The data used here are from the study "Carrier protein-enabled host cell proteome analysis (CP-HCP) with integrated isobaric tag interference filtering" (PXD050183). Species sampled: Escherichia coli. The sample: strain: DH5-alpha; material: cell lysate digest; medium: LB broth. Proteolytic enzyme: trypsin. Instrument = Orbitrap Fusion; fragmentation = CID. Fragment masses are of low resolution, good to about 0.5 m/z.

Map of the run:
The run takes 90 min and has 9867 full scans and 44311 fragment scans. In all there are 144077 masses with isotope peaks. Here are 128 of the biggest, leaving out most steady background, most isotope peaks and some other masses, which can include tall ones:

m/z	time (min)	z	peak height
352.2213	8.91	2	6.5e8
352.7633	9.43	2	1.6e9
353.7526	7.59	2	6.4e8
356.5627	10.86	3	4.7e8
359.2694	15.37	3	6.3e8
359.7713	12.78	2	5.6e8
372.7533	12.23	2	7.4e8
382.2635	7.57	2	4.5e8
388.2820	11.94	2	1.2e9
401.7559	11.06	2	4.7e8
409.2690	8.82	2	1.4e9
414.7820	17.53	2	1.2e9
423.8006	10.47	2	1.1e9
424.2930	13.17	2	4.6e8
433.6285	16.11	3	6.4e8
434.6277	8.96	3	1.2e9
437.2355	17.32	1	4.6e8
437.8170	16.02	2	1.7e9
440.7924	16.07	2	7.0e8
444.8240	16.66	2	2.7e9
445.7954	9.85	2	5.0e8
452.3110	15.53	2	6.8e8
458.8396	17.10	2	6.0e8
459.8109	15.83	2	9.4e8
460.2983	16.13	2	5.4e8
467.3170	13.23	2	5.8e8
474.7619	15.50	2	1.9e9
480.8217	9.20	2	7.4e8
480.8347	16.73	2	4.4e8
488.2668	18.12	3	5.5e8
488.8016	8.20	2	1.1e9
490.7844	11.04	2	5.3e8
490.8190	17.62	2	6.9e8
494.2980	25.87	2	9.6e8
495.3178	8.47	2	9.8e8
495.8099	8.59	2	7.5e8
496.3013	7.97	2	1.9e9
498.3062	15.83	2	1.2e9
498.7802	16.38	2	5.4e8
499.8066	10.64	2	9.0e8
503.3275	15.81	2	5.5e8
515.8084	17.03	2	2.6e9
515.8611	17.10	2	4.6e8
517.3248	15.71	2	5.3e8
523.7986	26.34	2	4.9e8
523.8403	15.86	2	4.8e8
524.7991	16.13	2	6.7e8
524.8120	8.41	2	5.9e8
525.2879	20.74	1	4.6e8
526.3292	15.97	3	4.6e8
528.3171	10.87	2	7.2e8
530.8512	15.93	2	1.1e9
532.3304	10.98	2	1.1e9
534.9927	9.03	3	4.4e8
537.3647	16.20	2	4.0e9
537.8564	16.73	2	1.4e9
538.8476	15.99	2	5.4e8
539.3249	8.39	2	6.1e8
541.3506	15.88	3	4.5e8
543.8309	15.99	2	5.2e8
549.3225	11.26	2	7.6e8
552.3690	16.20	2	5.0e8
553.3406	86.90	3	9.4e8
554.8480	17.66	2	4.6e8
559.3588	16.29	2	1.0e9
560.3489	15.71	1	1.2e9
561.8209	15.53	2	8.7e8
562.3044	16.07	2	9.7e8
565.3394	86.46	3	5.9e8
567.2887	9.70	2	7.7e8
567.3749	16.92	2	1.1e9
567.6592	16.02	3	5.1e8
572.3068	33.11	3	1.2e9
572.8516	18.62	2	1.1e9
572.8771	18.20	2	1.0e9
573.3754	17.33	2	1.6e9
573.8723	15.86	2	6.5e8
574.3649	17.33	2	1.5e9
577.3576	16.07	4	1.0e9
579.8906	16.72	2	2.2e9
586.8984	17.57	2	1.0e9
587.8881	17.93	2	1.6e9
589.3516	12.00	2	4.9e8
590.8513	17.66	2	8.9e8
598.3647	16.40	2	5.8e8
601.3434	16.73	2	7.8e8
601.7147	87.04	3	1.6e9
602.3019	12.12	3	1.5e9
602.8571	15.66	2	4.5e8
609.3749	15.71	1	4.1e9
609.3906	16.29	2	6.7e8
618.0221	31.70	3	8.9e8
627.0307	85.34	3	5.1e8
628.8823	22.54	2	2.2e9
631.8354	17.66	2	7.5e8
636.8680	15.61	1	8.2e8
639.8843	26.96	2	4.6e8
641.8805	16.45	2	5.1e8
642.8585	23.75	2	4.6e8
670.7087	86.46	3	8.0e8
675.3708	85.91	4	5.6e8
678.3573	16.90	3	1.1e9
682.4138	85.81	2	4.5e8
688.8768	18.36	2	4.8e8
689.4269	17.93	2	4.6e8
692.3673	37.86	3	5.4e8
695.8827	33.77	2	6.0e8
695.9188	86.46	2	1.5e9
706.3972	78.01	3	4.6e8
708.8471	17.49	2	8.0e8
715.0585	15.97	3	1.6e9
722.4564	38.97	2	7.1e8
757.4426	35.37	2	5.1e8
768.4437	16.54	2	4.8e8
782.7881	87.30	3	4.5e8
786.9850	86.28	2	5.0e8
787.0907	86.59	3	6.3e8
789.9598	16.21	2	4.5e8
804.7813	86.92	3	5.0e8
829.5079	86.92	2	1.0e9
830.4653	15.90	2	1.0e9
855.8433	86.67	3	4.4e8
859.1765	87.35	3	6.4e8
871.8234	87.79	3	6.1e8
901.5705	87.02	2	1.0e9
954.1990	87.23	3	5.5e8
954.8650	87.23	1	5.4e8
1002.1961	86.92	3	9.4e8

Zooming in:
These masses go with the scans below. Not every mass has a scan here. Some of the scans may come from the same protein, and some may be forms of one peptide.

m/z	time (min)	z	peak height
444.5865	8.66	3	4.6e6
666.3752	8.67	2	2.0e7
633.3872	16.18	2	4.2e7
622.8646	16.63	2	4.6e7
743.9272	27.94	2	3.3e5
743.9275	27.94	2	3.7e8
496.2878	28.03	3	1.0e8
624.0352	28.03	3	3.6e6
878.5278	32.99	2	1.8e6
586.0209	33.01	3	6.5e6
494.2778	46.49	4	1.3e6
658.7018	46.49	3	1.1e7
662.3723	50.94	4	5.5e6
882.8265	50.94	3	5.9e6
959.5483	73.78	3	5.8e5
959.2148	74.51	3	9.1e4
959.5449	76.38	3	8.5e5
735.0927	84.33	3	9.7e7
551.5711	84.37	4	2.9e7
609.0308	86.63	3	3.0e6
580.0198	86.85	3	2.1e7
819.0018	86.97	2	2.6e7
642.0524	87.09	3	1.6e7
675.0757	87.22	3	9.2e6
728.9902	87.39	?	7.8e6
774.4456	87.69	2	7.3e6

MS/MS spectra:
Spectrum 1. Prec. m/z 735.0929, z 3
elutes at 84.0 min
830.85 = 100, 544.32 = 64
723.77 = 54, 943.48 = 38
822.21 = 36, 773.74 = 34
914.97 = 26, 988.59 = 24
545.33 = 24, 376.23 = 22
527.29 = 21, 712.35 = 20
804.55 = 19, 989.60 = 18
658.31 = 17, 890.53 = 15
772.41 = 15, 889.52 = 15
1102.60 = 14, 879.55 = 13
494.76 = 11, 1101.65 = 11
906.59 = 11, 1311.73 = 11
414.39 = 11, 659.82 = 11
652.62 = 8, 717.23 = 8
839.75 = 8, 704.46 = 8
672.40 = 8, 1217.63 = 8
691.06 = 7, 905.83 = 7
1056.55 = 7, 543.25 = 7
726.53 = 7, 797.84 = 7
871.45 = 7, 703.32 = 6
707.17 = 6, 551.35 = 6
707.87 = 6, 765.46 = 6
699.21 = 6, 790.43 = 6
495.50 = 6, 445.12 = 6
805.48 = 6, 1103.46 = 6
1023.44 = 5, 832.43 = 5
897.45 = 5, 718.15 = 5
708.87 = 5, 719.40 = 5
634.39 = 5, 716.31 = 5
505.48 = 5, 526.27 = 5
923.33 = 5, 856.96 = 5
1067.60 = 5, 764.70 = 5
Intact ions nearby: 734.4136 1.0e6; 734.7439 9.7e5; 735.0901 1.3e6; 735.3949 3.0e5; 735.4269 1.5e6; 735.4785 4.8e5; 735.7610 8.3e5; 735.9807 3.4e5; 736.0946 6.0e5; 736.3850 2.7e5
Labelled peaks: [(376.23, "y1"), (544.32, "y3"), (772.41, "y5"), (1102.60, "y8"), (790.43, "b5"), (889.52, "b6"), (988.59, "b7"), (1101.65, "b8"), (551.35, "b8(2+)"), (652.62, "b10(2+)"), (716.31, "b11(2+)"), (773.74, "b12(2+)"), (830.85, "b13(2+)"), (914.97, "b15(2+)"), (527.29, "y3-NH3"), (871.45, "b6-H2O"), (494.76, "b7(2+) or y7(2+)"), (658.31, "y4 or y10(2+)"), (989.60, "b7 isotope"), (1103.46, "y8 isotope")]
Candidate sequences:
  (+229.16)-LGYNLVVLDSQNNPAK(+229.16) | 0.99

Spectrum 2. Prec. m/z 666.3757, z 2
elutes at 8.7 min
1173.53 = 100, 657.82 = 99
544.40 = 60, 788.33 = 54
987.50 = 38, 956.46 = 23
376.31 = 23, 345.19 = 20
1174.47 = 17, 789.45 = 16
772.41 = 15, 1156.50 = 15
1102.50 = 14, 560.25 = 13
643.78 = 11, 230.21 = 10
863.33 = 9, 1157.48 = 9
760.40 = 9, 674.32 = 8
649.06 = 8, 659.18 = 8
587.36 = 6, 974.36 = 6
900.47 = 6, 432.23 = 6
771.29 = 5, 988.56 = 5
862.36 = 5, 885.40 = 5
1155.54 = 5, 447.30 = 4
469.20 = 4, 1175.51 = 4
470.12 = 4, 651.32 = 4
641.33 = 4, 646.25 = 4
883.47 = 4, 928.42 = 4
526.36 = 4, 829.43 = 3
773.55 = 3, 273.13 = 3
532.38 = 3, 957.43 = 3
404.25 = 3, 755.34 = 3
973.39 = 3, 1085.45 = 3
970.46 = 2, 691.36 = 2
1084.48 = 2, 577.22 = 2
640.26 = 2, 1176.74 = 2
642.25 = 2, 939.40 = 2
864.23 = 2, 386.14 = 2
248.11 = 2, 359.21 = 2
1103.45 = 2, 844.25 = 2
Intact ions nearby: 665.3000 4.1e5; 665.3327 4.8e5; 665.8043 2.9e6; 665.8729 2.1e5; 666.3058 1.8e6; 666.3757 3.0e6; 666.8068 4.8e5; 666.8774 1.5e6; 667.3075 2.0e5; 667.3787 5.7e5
Compared with scan 1, this peptide measures about 871.52 Da lighter. The peaks in common include scan 1's y1, y3 and y5.
Labelled peaks: [(376.31, "y1"), (447.30, "y2"), (544.40, "y3"), (772.41, "y5"), (900.47, "y6"), (987.50, "y7"), (345.19, "b1"), (432.23, "b2"), (560.25, "b3"), (674.32, "b4"), (788.33, "b5"), (885.40, "b6"), (956.46, "b7"), (359.21, "y1-NH3"), (526.36, "y3-H2O"), (641.33, "y4-NH3"), (755.34, "y5-NH3"), (883.47, "y6-NH3"), (970.46, "y7-NH3"), (771.29, "b5-NH3"), (939.40, "b7-NH3"), (404.25, "a2"), (532.38, "a3"), (760.40, "a5"), (928.42, "a7"), (657.82, "parent-H2O(2+)"), (642.25, "y4-NH3 isotope"), (773.55, "y5 isotope"), (789.45, "b5 isotope"), (957.43, "b7 isotope"), (988.56, "y7 isotope")]
Candidate sequences:
  (+229.16)-DSQNNPAK(+229.16) | 0.99

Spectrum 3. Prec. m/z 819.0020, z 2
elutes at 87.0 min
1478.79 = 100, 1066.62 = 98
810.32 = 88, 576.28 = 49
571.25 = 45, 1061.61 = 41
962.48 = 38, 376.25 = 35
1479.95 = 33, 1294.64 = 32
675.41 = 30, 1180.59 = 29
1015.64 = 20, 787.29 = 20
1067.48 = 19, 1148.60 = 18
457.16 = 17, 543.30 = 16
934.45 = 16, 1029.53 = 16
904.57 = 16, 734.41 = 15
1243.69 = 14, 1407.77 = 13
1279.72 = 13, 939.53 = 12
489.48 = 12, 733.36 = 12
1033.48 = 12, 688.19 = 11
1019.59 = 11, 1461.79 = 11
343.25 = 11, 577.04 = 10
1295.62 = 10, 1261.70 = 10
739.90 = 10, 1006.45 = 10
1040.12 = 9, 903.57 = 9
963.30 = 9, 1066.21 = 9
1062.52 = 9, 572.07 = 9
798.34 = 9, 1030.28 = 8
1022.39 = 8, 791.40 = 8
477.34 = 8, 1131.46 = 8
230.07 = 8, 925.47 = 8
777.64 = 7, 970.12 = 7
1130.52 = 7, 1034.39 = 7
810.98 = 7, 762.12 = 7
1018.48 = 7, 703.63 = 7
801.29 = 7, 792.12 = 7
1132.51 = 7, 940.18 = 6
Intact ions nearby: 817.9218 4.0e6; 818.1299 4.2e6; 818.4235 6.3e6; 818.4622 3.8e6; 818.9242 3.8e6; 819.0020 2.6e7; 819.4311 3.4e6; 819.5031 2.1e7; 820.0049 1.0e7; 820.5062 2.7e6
Labelled peaks: [(376.25, "y1"), (489.48, "y2"), (576.28, "y3"), (675.41, "y4"), (1066.62, "y7"), (1180.59, "y8"), (1294.64, "y9"), (343.25, "b1"), (457.16, "b2"), (571.25, "b3"), (962.48, "b6"), (1061.61, "b7"), (1148.60, "b8"), (1261.70, "b9"), (798.34, "b5-NH3"), (1130.52, "b8-H2O"), (1131.46, "b8-NH3"), (1243.69, "b9-H2O"), (543.30, "a3"), (934.45, "a6"), (810.32, "parent-H2O(2+)"), (572.07, "b3 isotope"), (963.30, "b6 isotope"), (1062.52, "b7 isotope"), (1067.48, "y7 isotope"), (1132.51, "b8-NH3 isotope"), (1295.62, "y9 isotope")]
Candidate sequences:
  (+229.16)-LNNPFFVSLK(+229.16) | 0.99

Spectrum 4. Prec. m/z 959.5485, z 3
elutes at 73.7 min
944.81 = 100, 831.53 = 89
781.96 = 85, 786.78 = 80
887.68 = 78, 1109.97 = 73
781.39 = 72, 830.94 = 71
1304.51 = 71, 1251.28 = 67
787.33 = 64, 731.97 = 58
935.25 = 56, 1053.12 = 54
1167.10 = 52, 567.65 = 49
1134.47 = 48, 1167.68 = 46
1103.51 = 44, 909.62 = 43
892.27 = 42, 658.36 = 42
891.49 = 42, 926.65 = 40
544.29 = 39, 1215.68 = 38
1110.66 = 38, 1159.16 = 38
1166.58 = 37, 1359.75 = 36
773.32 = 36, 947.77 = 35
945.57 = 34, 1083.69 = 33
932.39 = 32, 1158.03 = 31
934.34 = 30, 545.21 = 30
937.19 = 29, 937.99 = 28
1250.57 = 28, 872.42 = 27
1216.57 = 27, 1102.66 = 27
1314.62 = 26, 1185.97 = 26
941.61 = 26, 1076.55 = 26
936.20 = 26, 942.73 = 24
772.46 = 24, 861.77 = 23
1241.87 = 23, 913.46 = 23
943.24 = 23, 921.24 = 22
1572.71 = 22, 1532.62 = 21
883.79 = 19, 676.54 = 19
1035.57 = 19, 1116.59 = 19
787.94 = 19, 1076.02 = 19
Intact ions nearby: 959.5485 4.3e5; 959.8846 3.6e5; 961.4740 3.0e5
Labelled peaks: [(544.29, "y3"), (658.36, "y4"), (772.46, "y5"), (1103.51, "y8"), (1166.58, "y17(2+)"), (731.97, "b9(2+)"), (781.39, "b10(2+)"), (830.94, "b11(2+)"), (887.68, "b12(2+)"), (944.81, "b13(2+)"), (1053.12, "b15(2+)"), (1109.97, "b16(2+)"), (1215.68, "b18(2+)"), (1251.28, "b19(2+)")]
Candidate sequences:
  (+229.16)-EADK(+229.16)LGYNLVVLDSQ(+0.98)NNPAK(+229.16) | 0.30
  (+229.16)-EADK(+229.16)LGYN(+0.98)LVVLDSQNNPAK(+229.16) | 0.30
  (+229.16)-EADK(+229.16)LGYNLVVLDSQN(+0.98)NPAK(+229.16) | 0.15
  (+229.16)-EADK(+229.16)LGYNLVVLDSQNNPAK(+229.16) picked at isotope +1 | 0.15

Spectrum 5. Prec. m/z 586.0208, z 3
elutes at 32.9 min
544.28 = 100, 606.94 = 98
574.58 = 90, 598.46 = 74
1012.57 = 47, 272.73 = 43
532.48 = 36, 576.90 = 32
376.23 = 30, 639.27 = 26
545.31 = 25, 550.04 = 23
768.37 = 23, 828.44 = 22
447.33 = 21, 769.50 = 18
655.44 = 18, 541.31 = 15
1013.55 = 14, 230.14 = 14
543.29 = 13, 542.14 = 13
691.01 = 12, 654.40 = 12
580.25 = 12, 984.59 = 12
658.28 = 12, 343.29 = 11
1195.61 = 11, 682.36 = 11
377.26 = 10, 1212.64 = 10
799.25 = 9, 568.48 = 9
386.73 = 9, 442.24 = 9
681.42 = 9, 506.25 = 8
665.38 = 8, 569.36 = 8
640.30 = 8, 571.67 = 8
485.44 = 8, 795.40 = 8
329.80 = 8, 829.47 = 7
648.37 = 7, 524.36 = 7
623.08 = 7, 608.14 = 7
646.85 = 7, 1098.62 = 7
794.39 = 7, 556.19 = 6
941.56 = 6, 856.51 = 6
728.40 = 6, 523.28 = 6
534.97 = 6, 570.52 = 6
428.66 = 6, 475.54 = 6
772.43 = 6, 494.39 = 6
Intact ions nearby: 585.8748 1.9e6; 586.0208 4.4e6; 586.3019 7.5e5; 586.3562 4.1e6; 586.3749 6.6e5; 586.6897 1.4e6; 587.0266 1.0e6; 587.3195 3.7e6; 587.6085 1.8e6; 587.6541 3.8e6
Relative to scan 2, the neutral mass is about 424.30 Da heavier. Recurring here: scan 2's y1, y2, y3 and y5. Shifted by that mass: scan 2's b2 to 856.51 (b6 here), b3 to 984.59 (b7 here), b4 to 1098.62 (b8 here), b5 to 1212.64 (b9 here).
Labelled peaks: [(376.23, "y1"), (447.33, "y2"), (544.28, "y3"), (272.73, "y3(2+)"), (329.80, "y4(2+)"), (772.43, "y5"), (386.73, "y5(2+)"), (494.39, "y7(2+)"), (343.29, "b1"), (442.24, "b2"), (541.31, "b3"), (654.40, "b4"), (856.51, "b6"), (428.66, "b6(2+)"), (984.59, "b7"), (1098.62, "b8"), (550.04, "b8(2+)"), (1212.64, "b9"), (606.94, "b9(2+)"), (655.44, "b10(2+)"), (691.01, "b11(2+)"), (523.28, "b3-H2O"), (1195.61, "b9-NH3"), (658.28, "y4 or y10(2+)"), (580.25, "parent-H2O(3+)"), (377.26, "y1 isotope"), (545.31, "y3 isotope")]
Candidate sequences:
  (+229.16)-LVVLDSQNNPAK(+229.16) | 0.99

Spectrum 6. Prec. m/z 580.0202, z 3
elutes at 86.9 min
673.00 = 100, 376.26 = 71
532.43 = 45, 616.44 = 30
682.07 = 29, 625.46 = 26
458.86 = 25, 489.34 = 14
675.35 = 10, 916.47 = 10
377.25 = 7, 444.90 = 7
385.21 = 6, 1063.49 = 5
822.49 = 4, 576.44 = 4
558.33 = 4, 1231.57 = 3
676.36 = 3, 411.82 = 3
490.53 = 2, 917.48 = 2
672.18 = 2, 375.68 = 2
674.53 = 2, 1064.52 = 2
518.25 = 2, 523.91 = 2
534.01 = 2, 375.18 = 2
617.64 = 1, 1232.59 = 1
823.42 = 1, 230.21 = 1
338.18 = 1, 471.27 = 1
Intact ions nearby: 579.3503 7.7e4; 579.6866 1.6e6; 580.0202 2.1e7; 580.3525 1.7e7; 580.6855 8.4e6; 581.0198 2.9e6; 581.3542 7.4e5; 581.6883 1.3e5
Against scan 3, this peptide measures about 101.05 Da heavier. The peaks in common include that scan's y1, y2, y3 and y4. Shifted by that mass: that scan's b6 to 1063.49 (b7 here).
Labelled peaks: [(376.26, "y1"), (489.34, "y2"), (576.44, "y3"), (675.35, "y4"), (822.49, "y5"), (411.82, "y5(2+)"), (385.21, "b5(2+)"), (916.47, "b6"), (458.86, "b6(2+)"), (1063.49, "b7"), (532.43, "b7(2+)"), (625.46, "b9(2+)"), (682.07, "b10(2+)"), (1231.57, "b9-H2O"), (616.44, "b9-H2O(2+)"), (673.00, "b10-H2O(2+)"), (377.25, "y1 isotope"), (490.53, "y2 isotope"), (676.36, "y4 isotope"), (823.42, "y5 isotope"), (917.48, "b6 isotope"), (1064.52, "b7 isotope")]
Candidate sequences:
  (+229.16)-TLNNPFFVSLK(+229.16) | 0.99

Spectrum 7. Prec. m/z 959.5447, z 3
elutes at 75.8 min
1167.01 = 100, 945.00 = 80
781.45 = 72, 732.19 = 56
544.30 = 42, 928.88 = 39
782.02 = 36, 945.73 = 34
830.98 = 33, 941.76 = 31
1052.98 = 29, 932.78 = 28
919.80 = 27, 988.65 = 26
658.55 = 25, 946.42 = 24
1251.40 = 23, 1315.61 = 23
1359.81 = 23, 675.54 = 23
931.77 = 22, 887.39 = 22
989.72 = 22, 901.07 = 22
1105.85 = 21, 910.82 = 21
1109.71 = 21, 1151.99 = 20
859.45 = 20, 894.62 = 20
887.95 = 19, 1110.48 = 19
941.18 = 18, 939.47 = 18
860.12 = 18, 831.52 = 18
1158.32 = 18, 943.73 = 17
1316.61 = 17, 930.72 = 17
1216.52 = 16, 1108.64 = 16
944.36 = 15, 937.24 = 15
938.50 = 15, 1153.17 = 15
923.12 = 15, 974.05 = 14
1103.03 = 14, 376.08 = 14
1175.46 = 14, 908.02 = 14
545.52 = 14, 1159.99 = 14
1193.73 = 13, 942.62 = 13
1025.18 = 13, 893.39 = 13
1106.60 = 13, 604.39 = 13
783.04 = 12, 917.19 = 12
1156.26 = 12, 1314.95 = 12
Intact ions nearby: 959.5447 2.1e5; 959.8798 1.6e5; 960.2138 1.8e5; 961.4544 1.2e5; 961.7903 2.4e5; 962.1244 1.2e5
Labelled peaks: [(376.08, "y1"), (544.30, "y3"), (658.55, "y4"), (675.54, "b8(2+)"), (732.19, "b9(2+)"), (781.45, "b10(2+)"), (830.98, "b11(2+)"), (887.39, "b12(2+)"), (945.00, "b13(2+)"), (988.65, "b14(2+)"), (1052.98, "b15(2+)"), (1109.71, "b16(2+)"), (1167.01, "b17(2+)")]
Candidate sequences:
  (+229.16)-EADK(+229.16)LGYNLVVLDSQNNPAK(+229.16) picked at isotope +1 | 0.40
  (+229.16)-EADK(+229.16)LGYNLVVLDSQN(+0.98)NPAK(+229.16) | 0.25
  (+229.16)-EADK(+229.16)LGYNLVVLDSQ(+0.98)NNPAK(+229.16) | 0.15
  (+229.16)-EADK(+229.16)LGYNLVVLDSQNN(+0.98)PAK(+229.16) | 0.05

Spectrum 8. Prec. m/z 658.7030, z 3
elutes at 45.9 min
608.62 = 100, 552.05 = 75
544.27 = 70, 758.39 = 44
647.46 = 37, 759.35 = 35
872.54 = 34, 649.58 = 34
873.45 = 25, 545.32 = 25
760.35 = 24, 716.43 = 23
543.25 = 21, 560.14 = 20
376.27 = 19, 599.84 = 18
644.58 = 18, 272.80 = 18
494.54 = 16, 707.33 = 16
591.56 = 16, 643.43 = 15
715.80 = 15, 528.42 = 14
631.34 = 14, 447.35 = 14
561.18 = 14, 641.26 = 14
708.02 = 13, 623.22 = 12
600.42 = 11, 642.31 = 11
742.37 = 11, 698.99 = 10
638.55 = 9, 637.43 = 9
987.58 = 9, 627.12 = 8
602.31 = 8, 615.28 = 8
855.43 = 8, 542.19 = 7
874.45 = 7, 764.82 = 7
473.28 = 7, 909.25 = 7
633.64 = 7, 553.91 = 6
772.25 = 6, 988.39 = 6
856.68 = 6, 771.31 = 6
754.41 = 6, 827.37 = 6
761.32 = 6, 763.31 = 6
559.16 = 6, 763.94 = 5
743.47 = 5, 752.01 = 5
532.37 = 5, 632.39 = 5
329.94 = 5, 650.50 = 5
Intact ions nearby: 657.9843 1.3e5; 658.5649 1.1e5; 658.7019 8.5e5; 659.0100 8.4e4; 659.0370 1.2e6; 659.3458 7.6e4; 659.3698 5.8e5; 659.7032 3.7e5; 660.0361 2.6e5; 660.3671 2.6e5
Against scan 1, this peptide measures about 229.17 Da lighter. The peaks in common include that scan's y1 and y3. Moved by the same mass, divided by the ion's charge: that scan's b8 to 872.54, b13(2+) to 715.80.
Labelled peaks: [(376.27, "y1"), (447.35, "y2"), (544.27, "y3"), (272.80, "y3(2+)"), (552.05, "y8(2+)"), (608.62, "y9(2+)"), (763.94, "y12(2+)"), (872.54, "b8"), (715.80, "b13(2+)"), (641.26, "y4-NH3"), (754.41, "y5-H2O"), (742.37, "b7-NH3"), (494.54, "b9(2+) or y7(2+)"), (987.58, "y7 or b9"), (545.32, "y3 isotope"), (743.47, "b7-NH3 isotope")]
Candidate sequences:
  LGYNLVVLDSQNNPAK(+229.16) | 0.99

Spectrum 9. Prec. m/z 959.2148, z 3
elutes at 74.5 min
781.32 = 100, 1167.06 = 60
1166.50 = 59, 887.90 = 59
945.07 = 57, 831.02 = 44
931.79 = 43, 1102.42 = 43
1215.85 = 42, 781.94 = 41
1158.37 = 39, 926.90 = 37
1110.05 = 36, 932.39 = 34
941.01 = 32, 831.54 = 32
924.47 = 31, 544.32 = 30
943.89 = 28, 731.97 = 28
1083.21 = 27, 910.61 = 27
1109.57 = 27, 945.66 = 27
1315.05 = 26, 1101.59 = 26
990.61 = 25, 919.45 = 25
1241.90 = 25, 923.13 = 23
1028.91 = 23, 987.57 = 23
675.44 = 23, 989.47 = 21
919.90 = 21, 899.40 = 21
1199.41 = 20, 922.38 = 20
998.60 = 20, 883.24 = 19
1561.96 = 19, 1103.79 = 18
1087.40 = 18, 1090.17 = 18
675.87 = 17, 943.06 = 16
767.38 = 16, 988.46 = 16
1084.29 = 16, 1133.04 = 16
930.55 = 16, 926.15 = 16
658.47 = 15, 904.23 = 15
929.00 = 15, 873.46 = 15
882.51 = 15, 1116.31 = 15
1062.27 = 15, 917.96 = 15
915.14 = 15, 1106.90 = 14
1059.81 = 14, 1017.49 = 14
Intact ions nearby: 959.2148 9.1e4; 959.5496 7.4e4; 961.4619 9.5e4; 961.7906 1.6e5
Against scan 1, this peptide measures about 672.37 Da heavier. Shared peaks include scan 1's y3 and y8. Moved by the same mass, divided by the ion's charge: that scan's b6 to 1561.96 (b10 here), b8(2+) to 887.90 (b12(2+) here), b12(2+) to 1110.05 (b16(2+) here), b13(2+) to 1167.06 (b17(2+) here).
Labelled peaks: [(544.32, "y3"), (658.47, "y4"), (1102.42, "y8"), (1215.85, "y9"), (675.44, "b8(2+)"), (731.97, "b9(2+)"), (1561.96, "b10"), (781.32, "b10(2+)"), (831.02, "b11(2+)"), (887.90, "b12(2+)"), (945.07, "b13(2+)"), (1110.05, "b16(2+)"), (1167.06, "b17(2+)"), (882.51, "y6-H2O"), (998.60, "b5-NH3"), (1241.90, "b19-H2O(2+)"), (987.57, "y7 or y16(2+)")]
Candidate sequences:
  (+229.16)-EADK(+229.16)LGYNLVVLDSQNNPAK(+229.16) | 0.98

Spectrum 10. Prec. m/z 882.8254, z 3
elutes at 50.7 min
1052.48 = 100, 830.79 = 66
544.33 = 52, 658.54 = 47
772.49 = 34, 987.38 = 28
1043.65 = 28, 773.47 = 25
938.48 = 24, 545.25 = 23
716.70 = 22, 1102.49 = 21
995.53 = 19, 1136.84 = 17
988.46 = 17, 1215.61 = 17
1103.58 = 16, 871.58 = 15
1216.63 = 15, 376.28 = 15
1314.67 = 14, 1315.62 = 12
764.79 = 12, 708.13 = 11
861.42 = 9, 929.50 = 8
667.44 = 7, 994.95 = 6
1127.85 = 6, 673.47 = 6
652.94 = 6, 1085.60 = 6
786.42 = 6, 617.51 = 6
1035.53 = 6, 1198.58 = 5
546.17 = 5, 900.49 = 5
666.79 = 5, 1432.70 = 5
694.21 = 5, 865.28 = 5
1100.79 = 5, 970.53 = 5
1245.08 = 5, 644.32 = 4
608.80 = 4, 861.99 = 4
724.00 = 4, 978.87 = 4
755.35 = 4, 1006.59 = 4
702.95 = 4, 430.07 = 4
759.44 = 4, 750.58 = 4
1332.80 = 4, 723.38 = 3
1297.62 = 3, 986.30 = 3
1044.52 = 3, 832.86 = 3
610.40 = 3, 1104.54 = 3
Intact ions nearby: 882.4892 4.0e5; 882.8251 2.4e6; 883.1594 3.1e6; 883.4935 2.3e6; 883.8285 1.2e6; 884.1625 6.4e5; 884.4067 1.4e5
Against scan 9, this peptide measures about 229.17 Da lighter. The peaks in common include that scan's y3, y8 and y9. Shifted by that mass, divided by the ion's charge: scan 9's b10 to 1332.80, b10(2+) to 666.79, b11(2+) to 716.70, b13(2+) to 830.79, b16(2+) to 995.53.
Labelled peaks: [(376.28, "y1"), (544.33, "y3"), (772.49, "y5"), (900.49, "y6"), (1102.49, "y8"), (1215.61, "y9"), (1314.67, "y10"), (673.47, "b4"), (786.42, "b5"), (1006.59, "b7"), (1332.80, "b10"), (666.79, "b10(2+)"), (716.70, "b11(2+)"), (830.79, "b13(2+)"), (938.48, "b15(2+)"), (995.53, "b16(2+)"), (1052.48, "b17(2+)"), (1100.79, "b18(2+)"), (970.53, "y7-NH3"), (1085.60, "y8-NH3"), (1198.58, "y9-NH3"), (1297.62, "y10-NH3"), (929.50, "b15-NH3(2+) or b15-H2O(2+)"), (987.38, "y7 or y16(2+)"), (545.25, "y3 isotope"), (1103.58, "y8 isotope"), (1315.62, "y10 isotope")]
Candidate sequences:
  EADK(+229.16)LGYNLVVLDSQNNPAK(+229.16) | 0.99

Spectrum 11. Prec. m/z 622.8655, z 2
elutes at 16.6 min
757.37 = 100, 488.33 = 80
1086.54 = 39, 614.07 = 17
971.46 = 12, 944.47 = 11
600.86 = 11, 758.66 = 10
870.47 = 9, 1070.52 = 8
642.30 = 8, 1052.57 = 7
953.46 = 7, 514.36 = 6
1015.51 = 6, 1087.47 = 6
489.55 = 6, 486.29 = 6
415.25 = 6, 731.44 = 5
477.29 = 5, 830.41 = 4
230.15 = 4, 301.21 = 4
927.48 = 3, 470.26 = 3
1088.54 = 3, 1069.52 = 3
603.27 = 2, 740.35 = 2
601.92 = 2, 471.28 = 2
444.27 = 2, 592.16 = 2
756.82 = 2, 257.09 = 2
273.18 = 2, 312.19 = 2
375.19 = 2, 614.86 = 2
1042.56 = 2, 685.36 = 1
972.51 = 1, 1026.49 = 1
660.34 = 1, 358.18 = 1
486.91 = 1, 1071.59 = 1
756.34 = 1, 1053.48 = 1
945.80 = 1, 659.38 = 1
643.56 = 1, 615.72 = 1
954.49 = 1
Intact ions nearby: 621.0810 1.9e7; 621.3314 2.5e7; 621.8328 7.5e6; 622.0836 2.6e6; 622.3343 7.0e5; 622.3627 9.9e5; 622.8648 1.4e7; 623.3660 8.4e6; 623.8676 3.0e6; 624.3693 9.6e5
Labelled peaks: [(375.19, "y3"), (488.33, "y4"), (603.27, "y5"), (731.44, "y6"), (830.41, "y7"), (944.47, "y8"), (301.21, "b1"), (415.25, "b2"), (514.36, "b3"), (642.30, "b4"), (757.37, "b5"), (870.47, "b6"), (971.46, "b7"), (1070.52, "b8"), (470.26, "y4-H2O"), (927.48, "y8-NH3"), (740.35, "b5-NH3"), (953.46, "b7-H2O"), (1052.57, "b8-H2O"), (486.29, "a3"), (614.07, "parent-H2O(2+)"), (972.51, "b7 isotope"), (1071.59, "b8 isotope")]
Candidate sequences:
  (+229.16)-ANVQDLTVR | 0.99

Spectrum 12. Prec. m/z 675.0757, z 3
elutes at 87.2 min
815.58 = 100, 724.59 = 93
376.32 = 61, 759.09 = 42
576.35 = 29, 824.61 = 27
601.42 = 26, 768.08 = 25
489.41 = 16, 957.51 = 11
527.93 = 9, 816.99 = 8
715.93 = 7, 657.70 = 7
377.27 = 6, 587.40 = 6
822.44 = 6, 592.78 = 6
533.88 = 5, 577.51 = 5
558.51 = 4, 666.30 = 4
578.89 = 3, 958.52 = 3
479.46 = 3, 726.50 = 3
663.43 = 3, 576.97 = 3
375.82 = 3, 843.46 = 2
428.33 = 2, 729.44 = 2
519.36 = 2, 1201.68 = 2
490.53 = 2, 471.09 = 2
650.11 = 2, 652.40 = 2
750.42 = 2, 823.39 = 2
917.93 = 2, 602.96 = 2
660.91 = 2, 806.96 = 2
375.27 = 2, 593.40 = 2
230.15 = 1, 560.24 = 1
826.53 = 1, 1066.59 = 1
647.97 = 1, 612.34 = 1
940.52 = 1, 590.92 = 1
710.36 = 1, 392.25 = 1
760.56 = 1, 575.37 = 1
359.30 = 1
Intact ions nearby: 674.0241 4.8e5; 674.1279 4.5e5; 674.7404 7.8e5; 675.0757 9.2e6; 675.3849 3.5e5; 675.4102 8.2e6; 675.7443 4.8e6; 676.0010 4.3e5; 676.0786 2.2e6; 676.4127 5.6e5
Compared with scan 6, the neutral mass is about 285.17 Da heavier. Recurring here: that scan's y1, y2, y3 and y5. Shifted by that mass, divided by the ion's charge: that scan's b5(2+) to 527.93 (b8(2+) here), b6 to 1201.68 (b9 here), b6(2+) to 601.42 (b9(2+) here), b9(2+) to 768.08 (b12(2+) here), b10(2+) to 824.61 (b13(2+) here).
Labelled peaks: [(376.32, "y1"), (489.41, "y2"), (576.35, "y3"), (822.44, "y5"), (533.88, "y7(2+)"), (428.33, "b2"), (729.44, "b5"), (843.46, "b6"), (957.51, "b7"), (479.46, "b7(2+)"), (527.93, "b8(2+)"), (1201.68, "b9"), (601.42, "b9(2+)"), (724.59, "b11(2+)"), (768.08, "b12(2+)"), (824.61, "b13(2+)"), (759.09, "b12-H2O(2+)"), (815.58, "b13-H2O(2+)"), (377.27, "y1 isotope"), (490.53, "y2 isotope"), (823.39, "y5 isotope"), (958.52, "b7 isotope")]
Candidate sequences:
  (+229.16)-VVSTLNNPFFVSLK(+229.16) | 0.99

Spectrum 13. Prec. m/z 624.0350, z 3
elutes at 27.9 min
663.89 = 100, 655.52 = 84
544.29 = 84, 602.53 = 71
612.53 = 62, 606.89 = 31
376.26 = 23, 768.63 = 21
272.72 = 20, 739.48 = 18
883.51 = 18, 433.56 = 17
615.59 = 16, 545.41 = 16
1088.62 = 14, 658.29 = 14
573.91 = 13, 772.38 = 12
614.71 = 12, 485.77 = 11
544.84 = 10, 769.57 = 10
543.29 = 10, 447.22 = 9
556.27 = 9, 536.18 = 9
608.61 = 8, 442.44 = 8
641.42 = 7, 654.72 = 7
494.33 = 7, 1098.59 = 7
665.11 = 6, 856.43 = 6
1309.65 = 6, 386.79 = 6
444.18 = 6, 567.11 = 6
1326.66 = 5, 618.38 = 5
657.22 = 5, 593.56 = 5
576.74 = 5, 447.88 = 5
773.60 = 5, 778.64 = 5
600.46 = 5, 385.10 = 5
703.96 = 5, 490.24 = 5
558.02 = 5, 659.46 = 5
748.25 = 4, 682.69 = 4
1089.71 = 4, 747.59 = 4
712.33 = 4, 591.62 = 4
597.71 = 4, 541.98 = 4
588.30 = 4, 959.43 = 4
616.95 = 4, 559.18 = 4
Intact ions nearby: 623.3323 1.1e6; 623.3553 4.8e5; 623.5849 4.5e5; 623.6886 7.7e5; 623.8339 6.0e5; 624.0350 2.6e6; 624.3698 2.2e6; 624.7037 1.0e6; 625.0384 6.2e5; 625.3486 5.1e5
Compared with scan 8, this peptide measures about 104.00 Da lighter. Recurring here: scan 8's y1, y2, y3 and y3(2+). Moved by the same mass, divided by the ion's charge: scan 8's b13(2+) to 663.89 (b10(2+) here).
Labelled peaks: [(376.26, "y1"), (447.22, "y2"), (544.29, "y3"), (272.72, "y3(2+)"), (772.38, "y5"), (386.79, "y5(2+)"), (494.33, "y7(2+)"), (556.27, "b3"), (655.52, "b4"), (883.51, "b6"), (1098.59, "b8"), (606.89, "b9(2+)"), (1326.66, "b10"), (663.89, "b10(2+)"), (712.33, "b11(2+)"), (641.42, "y4-NH3"), (1309.65, "b10-NH3"), (658.29, "y4 or y10(2+)")]
Candidate sequences:
  (+229.16)-NLVVLDSQNNPAK(+229.16) | 0.99

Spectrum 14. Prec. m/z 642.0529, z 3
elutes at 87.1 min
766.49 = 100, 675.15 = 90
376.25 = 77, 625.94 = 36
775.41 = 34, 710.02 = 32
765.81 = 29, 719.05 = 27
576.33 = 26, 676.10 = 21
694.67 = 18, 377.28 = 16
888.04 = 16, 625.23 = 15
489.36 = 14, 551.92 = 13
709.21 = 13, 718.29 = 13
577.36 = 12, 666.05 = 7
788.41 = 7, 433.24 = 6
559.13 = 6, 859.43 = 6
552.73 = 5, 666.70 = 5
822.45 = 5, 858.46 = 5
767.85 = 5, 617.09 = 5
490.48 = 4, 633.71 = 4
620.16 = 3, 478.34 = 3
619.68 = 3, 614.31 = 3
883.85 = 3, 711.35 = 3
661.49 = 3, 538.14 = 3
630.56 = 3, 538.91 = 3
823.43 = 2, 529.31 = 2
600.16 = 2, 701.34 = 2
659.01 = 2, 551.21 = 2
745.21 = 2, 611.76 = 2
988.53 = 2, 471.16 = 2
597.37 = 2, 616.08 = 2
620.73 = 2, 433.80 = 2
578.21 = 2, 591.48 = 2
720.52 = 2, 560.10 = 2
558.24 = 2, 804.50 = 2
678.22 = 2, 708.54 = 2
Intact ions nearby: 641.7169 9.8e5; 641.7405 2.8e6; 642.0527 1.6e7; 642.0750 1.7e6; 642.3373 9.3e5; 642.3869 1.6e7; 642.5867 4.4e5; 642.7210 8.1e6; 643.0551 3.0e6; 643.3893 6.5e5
Compared with scan 12, this peptide measures about 99.07 Da lighter. The peaks in common include that scan's y1, y2, y3 and y5. Moved by the same mass, divided by the ion's charge: scan 12's b7 to 858.46 (b6 here), b9(2+) to 551.92 (b8(2+) here), b12(2+) to 718.29 (b11(2+) here), b13(2+) to 775.41 (b12(2+) here).
Labelled peaks: [(376.25, "y1"), (489.36, "y2"), (576.33, "y3"), (822.45, "y5"), (858.46, "b6"), (551.92, "b8(2+)"), (625.23, "b9(2+)"), (718.29, "b11(2+)"), (775.41, "b12(2+)"), (804.50, "y5-H2O"), (765.81, "b12-H2O(2+)"), (675.15, "b10(2+) or y4"), (377.28, "y1 isotope"), (490.48, "y2 isotope"), (577.36, "y3 isotope"), (823.43, "y5 isotope")]
Candidate sequences:
  (+229.16)-VSTLNNPFFVSLK(+229.16) | 0.99

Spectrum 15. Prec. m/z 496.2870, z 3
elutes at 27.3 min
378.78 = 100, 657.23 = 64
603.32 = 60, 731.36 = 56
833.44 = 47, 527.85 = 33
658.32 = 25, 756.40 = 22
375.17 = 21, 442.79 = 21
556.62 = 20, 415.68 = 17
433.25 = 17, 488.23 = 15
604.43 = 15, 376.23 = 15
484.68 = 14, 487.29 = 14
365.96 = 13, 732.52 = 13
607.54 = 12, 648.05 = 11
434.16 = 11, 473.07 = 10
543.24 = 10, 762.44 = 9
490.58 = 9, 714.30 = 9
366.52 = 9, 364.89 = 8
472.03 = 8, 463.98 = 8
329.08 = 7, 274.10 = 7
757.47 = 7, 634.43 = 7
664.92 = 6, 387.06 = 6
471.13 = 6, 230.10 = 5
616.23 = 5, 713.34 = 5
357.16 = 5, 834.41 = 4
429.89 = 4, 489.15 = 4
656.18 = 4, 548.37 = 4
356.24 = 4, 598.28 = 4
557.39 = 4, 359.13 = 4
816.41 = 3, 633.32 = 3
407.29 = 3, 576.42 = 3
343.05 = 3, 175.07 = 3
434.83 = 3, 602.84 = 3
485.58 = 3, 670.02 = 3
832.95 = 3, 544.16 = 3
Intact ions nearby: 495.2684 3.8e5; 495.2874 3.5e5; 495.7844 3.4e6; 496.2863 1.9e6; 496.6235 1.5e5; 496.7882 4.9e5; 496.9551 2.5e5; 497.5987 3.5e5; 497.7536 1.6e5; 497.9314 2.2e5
Relative to scan 11, the neutral mass is about 242.12 Da heavier. The peaks in common include scan 11's y3, y4, y5 and y6. Moved by the same mass: that scan's b1 to 543.24 (b3 here), b3 to 756.40 (b5 here).
Labelled peaks: [(175.07, "y1"), (274.10, "y2"), (375.17, "y3"), (488.23, "y4"), (603.32, "y5"), (731.36, "y6"), (366.52, "y6(2+)"), (415.68, "y7(2+)"), (473.07, "y8(2+)"), (359.13, "b1"), (543.24, "b3"), (756.40, "b5"), (378.78, "b5(2+)"), (442.79, "b6(2+)"), (607.54, "b9(2+)"), (713.34, "y6-H2O"), (714.30, "y6-NH3"), (598.28, "b9-H2O(2+)"), (648.05, "b10-H2O(2+)"), (657.23, "b4 or b10(2+)"), (489.15, "y4 isotope"), (544.16, "b3 isotope"), (604.43, "y5 isotope"), (732.52, "y6 isotope"), (757.47, "b5 isotope")]
Candidate sequences:
  (+229.16)-ELANVQDLTVR | 0.99

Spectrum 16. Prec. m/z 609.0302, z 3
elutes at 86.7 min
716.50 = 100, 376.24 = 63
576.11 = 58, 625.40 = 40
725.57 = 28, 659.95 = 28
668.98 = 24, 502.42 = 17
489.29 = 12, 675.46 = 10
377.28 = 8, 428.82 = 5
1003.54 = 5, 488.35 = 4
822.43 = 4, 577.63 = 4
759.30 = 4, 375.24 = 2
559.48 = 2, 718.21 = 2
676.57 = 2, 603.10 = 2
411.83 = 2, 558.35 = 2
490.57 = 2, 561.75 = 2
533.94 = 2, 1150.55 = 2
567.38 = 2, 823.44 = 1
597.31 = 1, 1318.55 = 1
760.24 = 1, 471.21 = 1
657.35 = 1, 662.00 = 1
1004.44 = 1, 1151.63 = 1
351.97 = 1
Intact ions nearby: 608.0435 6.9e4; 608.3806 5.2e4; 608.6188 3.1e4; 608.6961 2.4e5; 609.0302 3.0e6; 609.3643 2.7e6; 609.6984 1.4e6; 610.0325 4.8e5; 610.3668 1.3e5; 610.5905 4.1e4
Relative to scan 6, the neutral mass is about 87.03 Da heavier. Shared peaks include that scan's y1, y2, y4, y5 and y5(2+). Moved by the same mass, divided by the ion's charge: scan 6's b5(2+) to 428.82 (b6(2+) here), b6 to 1003.54 (b7 here), b6(2+) to 502.42 (b7(2+) here), b7 to 1150.55 (b8 here), b9(2+) to 668.98 (b10(2+) here).
Labelled peaks: [(376.24, "y1"), (489.29, "y2"), (675.46, "y4"), (822.43, "y5"), (411.83, "y5(2+)"), (759.30, "b5"), (428.82, "b6(2+)"), (1003.54, "b7"), (502.42, "b7(2+)"), (1150.55, "b8"), (625.40, "b9(2+)"), (668.98, "b10(2+)"), (725.57, "b11(2+)"), (559.48, "y3-NH3"), (659.95, "b10-H2O(2+)"), (716.50, "b11-H2O(2+)"), (576.11, "b8(2+) or y3"), (603.10, "parent-H2O(3+)"), (377.28, "y1 isotope"), (676.57, "y4 isotope"), (760.24, "b5 isotope"), (823.44, "y5 isotope"), (1004.44, "b7 isotope"), (1151.63, "b8 isotope")]
Candidate sequences:
  (+229.16)-STLNNPFFVSLK(+229.16) | 0.99

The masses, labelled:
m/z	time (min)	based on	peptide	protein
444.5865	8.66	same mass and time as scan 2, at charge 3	(+229.16)-DSQNNPAK(+229.16)	rbsB
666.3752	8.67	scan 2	(+229.16)-DSQNNPAK(+229.16)	rbsB
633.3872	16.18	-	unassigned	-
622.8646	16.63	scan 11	(+229.16)-ANVQDLTVR	rbsB
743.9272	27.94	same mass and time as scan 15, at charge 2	(+229.16)-ELANVQDLTVR	rbsB
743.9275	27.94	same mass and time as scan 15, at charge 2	(+229.16)-ELANVQDLTVR	rbsB
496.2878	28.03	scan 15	(+229.16)-ELANVQDLTVR	rbsB
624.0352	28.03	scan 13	(+229.16)-NLVVLDSQNNPAK(+229.16)	rbsB
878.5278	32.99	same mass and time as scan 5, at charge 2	(+229.16)-LVVLDSQNNPAK(+229.16)	rbsB
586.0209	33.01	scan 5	(+229.16)-LVVLDSQNNPAK(+229.16)	rbsB
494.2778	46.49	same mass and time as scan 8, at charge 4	LGYNLVVLDSQNNPAK(+229.16)	rbsB
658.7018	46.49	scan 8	LGYNLVVLDSQNNPAK(+229.16)	rbsB
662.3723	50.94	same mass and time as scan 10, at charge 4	EADK(+229.16)LGYNLVVLDSQNNPAK(+229.16)	rbsB
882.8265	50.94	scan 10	EADK(+229.16)LGYNLVVLDSQNNPAK(+229.16)	rbsB
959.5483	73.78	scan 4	(+229.16)-EADK(+229.16)LGYNLVVLDSQ(+0.98)NNPAK(+229.16) (modification uncertain)	rbsB
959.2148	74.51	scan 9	(+229.16)-EADK(+229.16)LGYNLVVLDSQNNPAK(+229.16)	rbsB
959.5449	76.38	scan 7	(+229.16)-EADK(+229.16)LGYNLVVLDSQNNPAK(+229.16) picked at isotope +1 (modification uncertain)	rbsB
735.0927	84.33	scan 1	(+229.16)-LGYNLVVLDSQNNPAK(+229.16)	rbsB
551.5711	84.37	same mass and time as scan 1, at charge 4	(+229.16)-LGYNLVVLDSQNNPAK(+229.16)	rbsB
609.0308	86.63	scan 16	(+229.16)-STLNNPFFVSLK(+229.16)	rbsB
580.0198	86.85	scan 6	(+229.16)-TLNNPFFVSLK(+229.16)	rbsB
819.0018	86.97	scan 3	(+229.16)-LNNPFFVSLK(+229.16)	rbsB
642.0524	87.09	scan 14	(+229.16)-VSTLNNPFFVSLK(+229.16)	rbsB
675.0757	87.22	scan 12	(+229.16)-VVSTLNNPFFVSLK(+229.16)	rbsB
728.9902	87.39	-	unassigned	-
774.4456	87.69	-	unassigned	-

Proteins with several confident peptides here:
- Scans 1, 2, 3, 4, 5, 6, 7, 8, 9, 10, 11, 12, 13, 14, 15 and 16: 12 peptides of Ribose import binding protein RbsB (rbsB, P02925). These scans cover residues 32-45 and 51-81 of its 296 residues.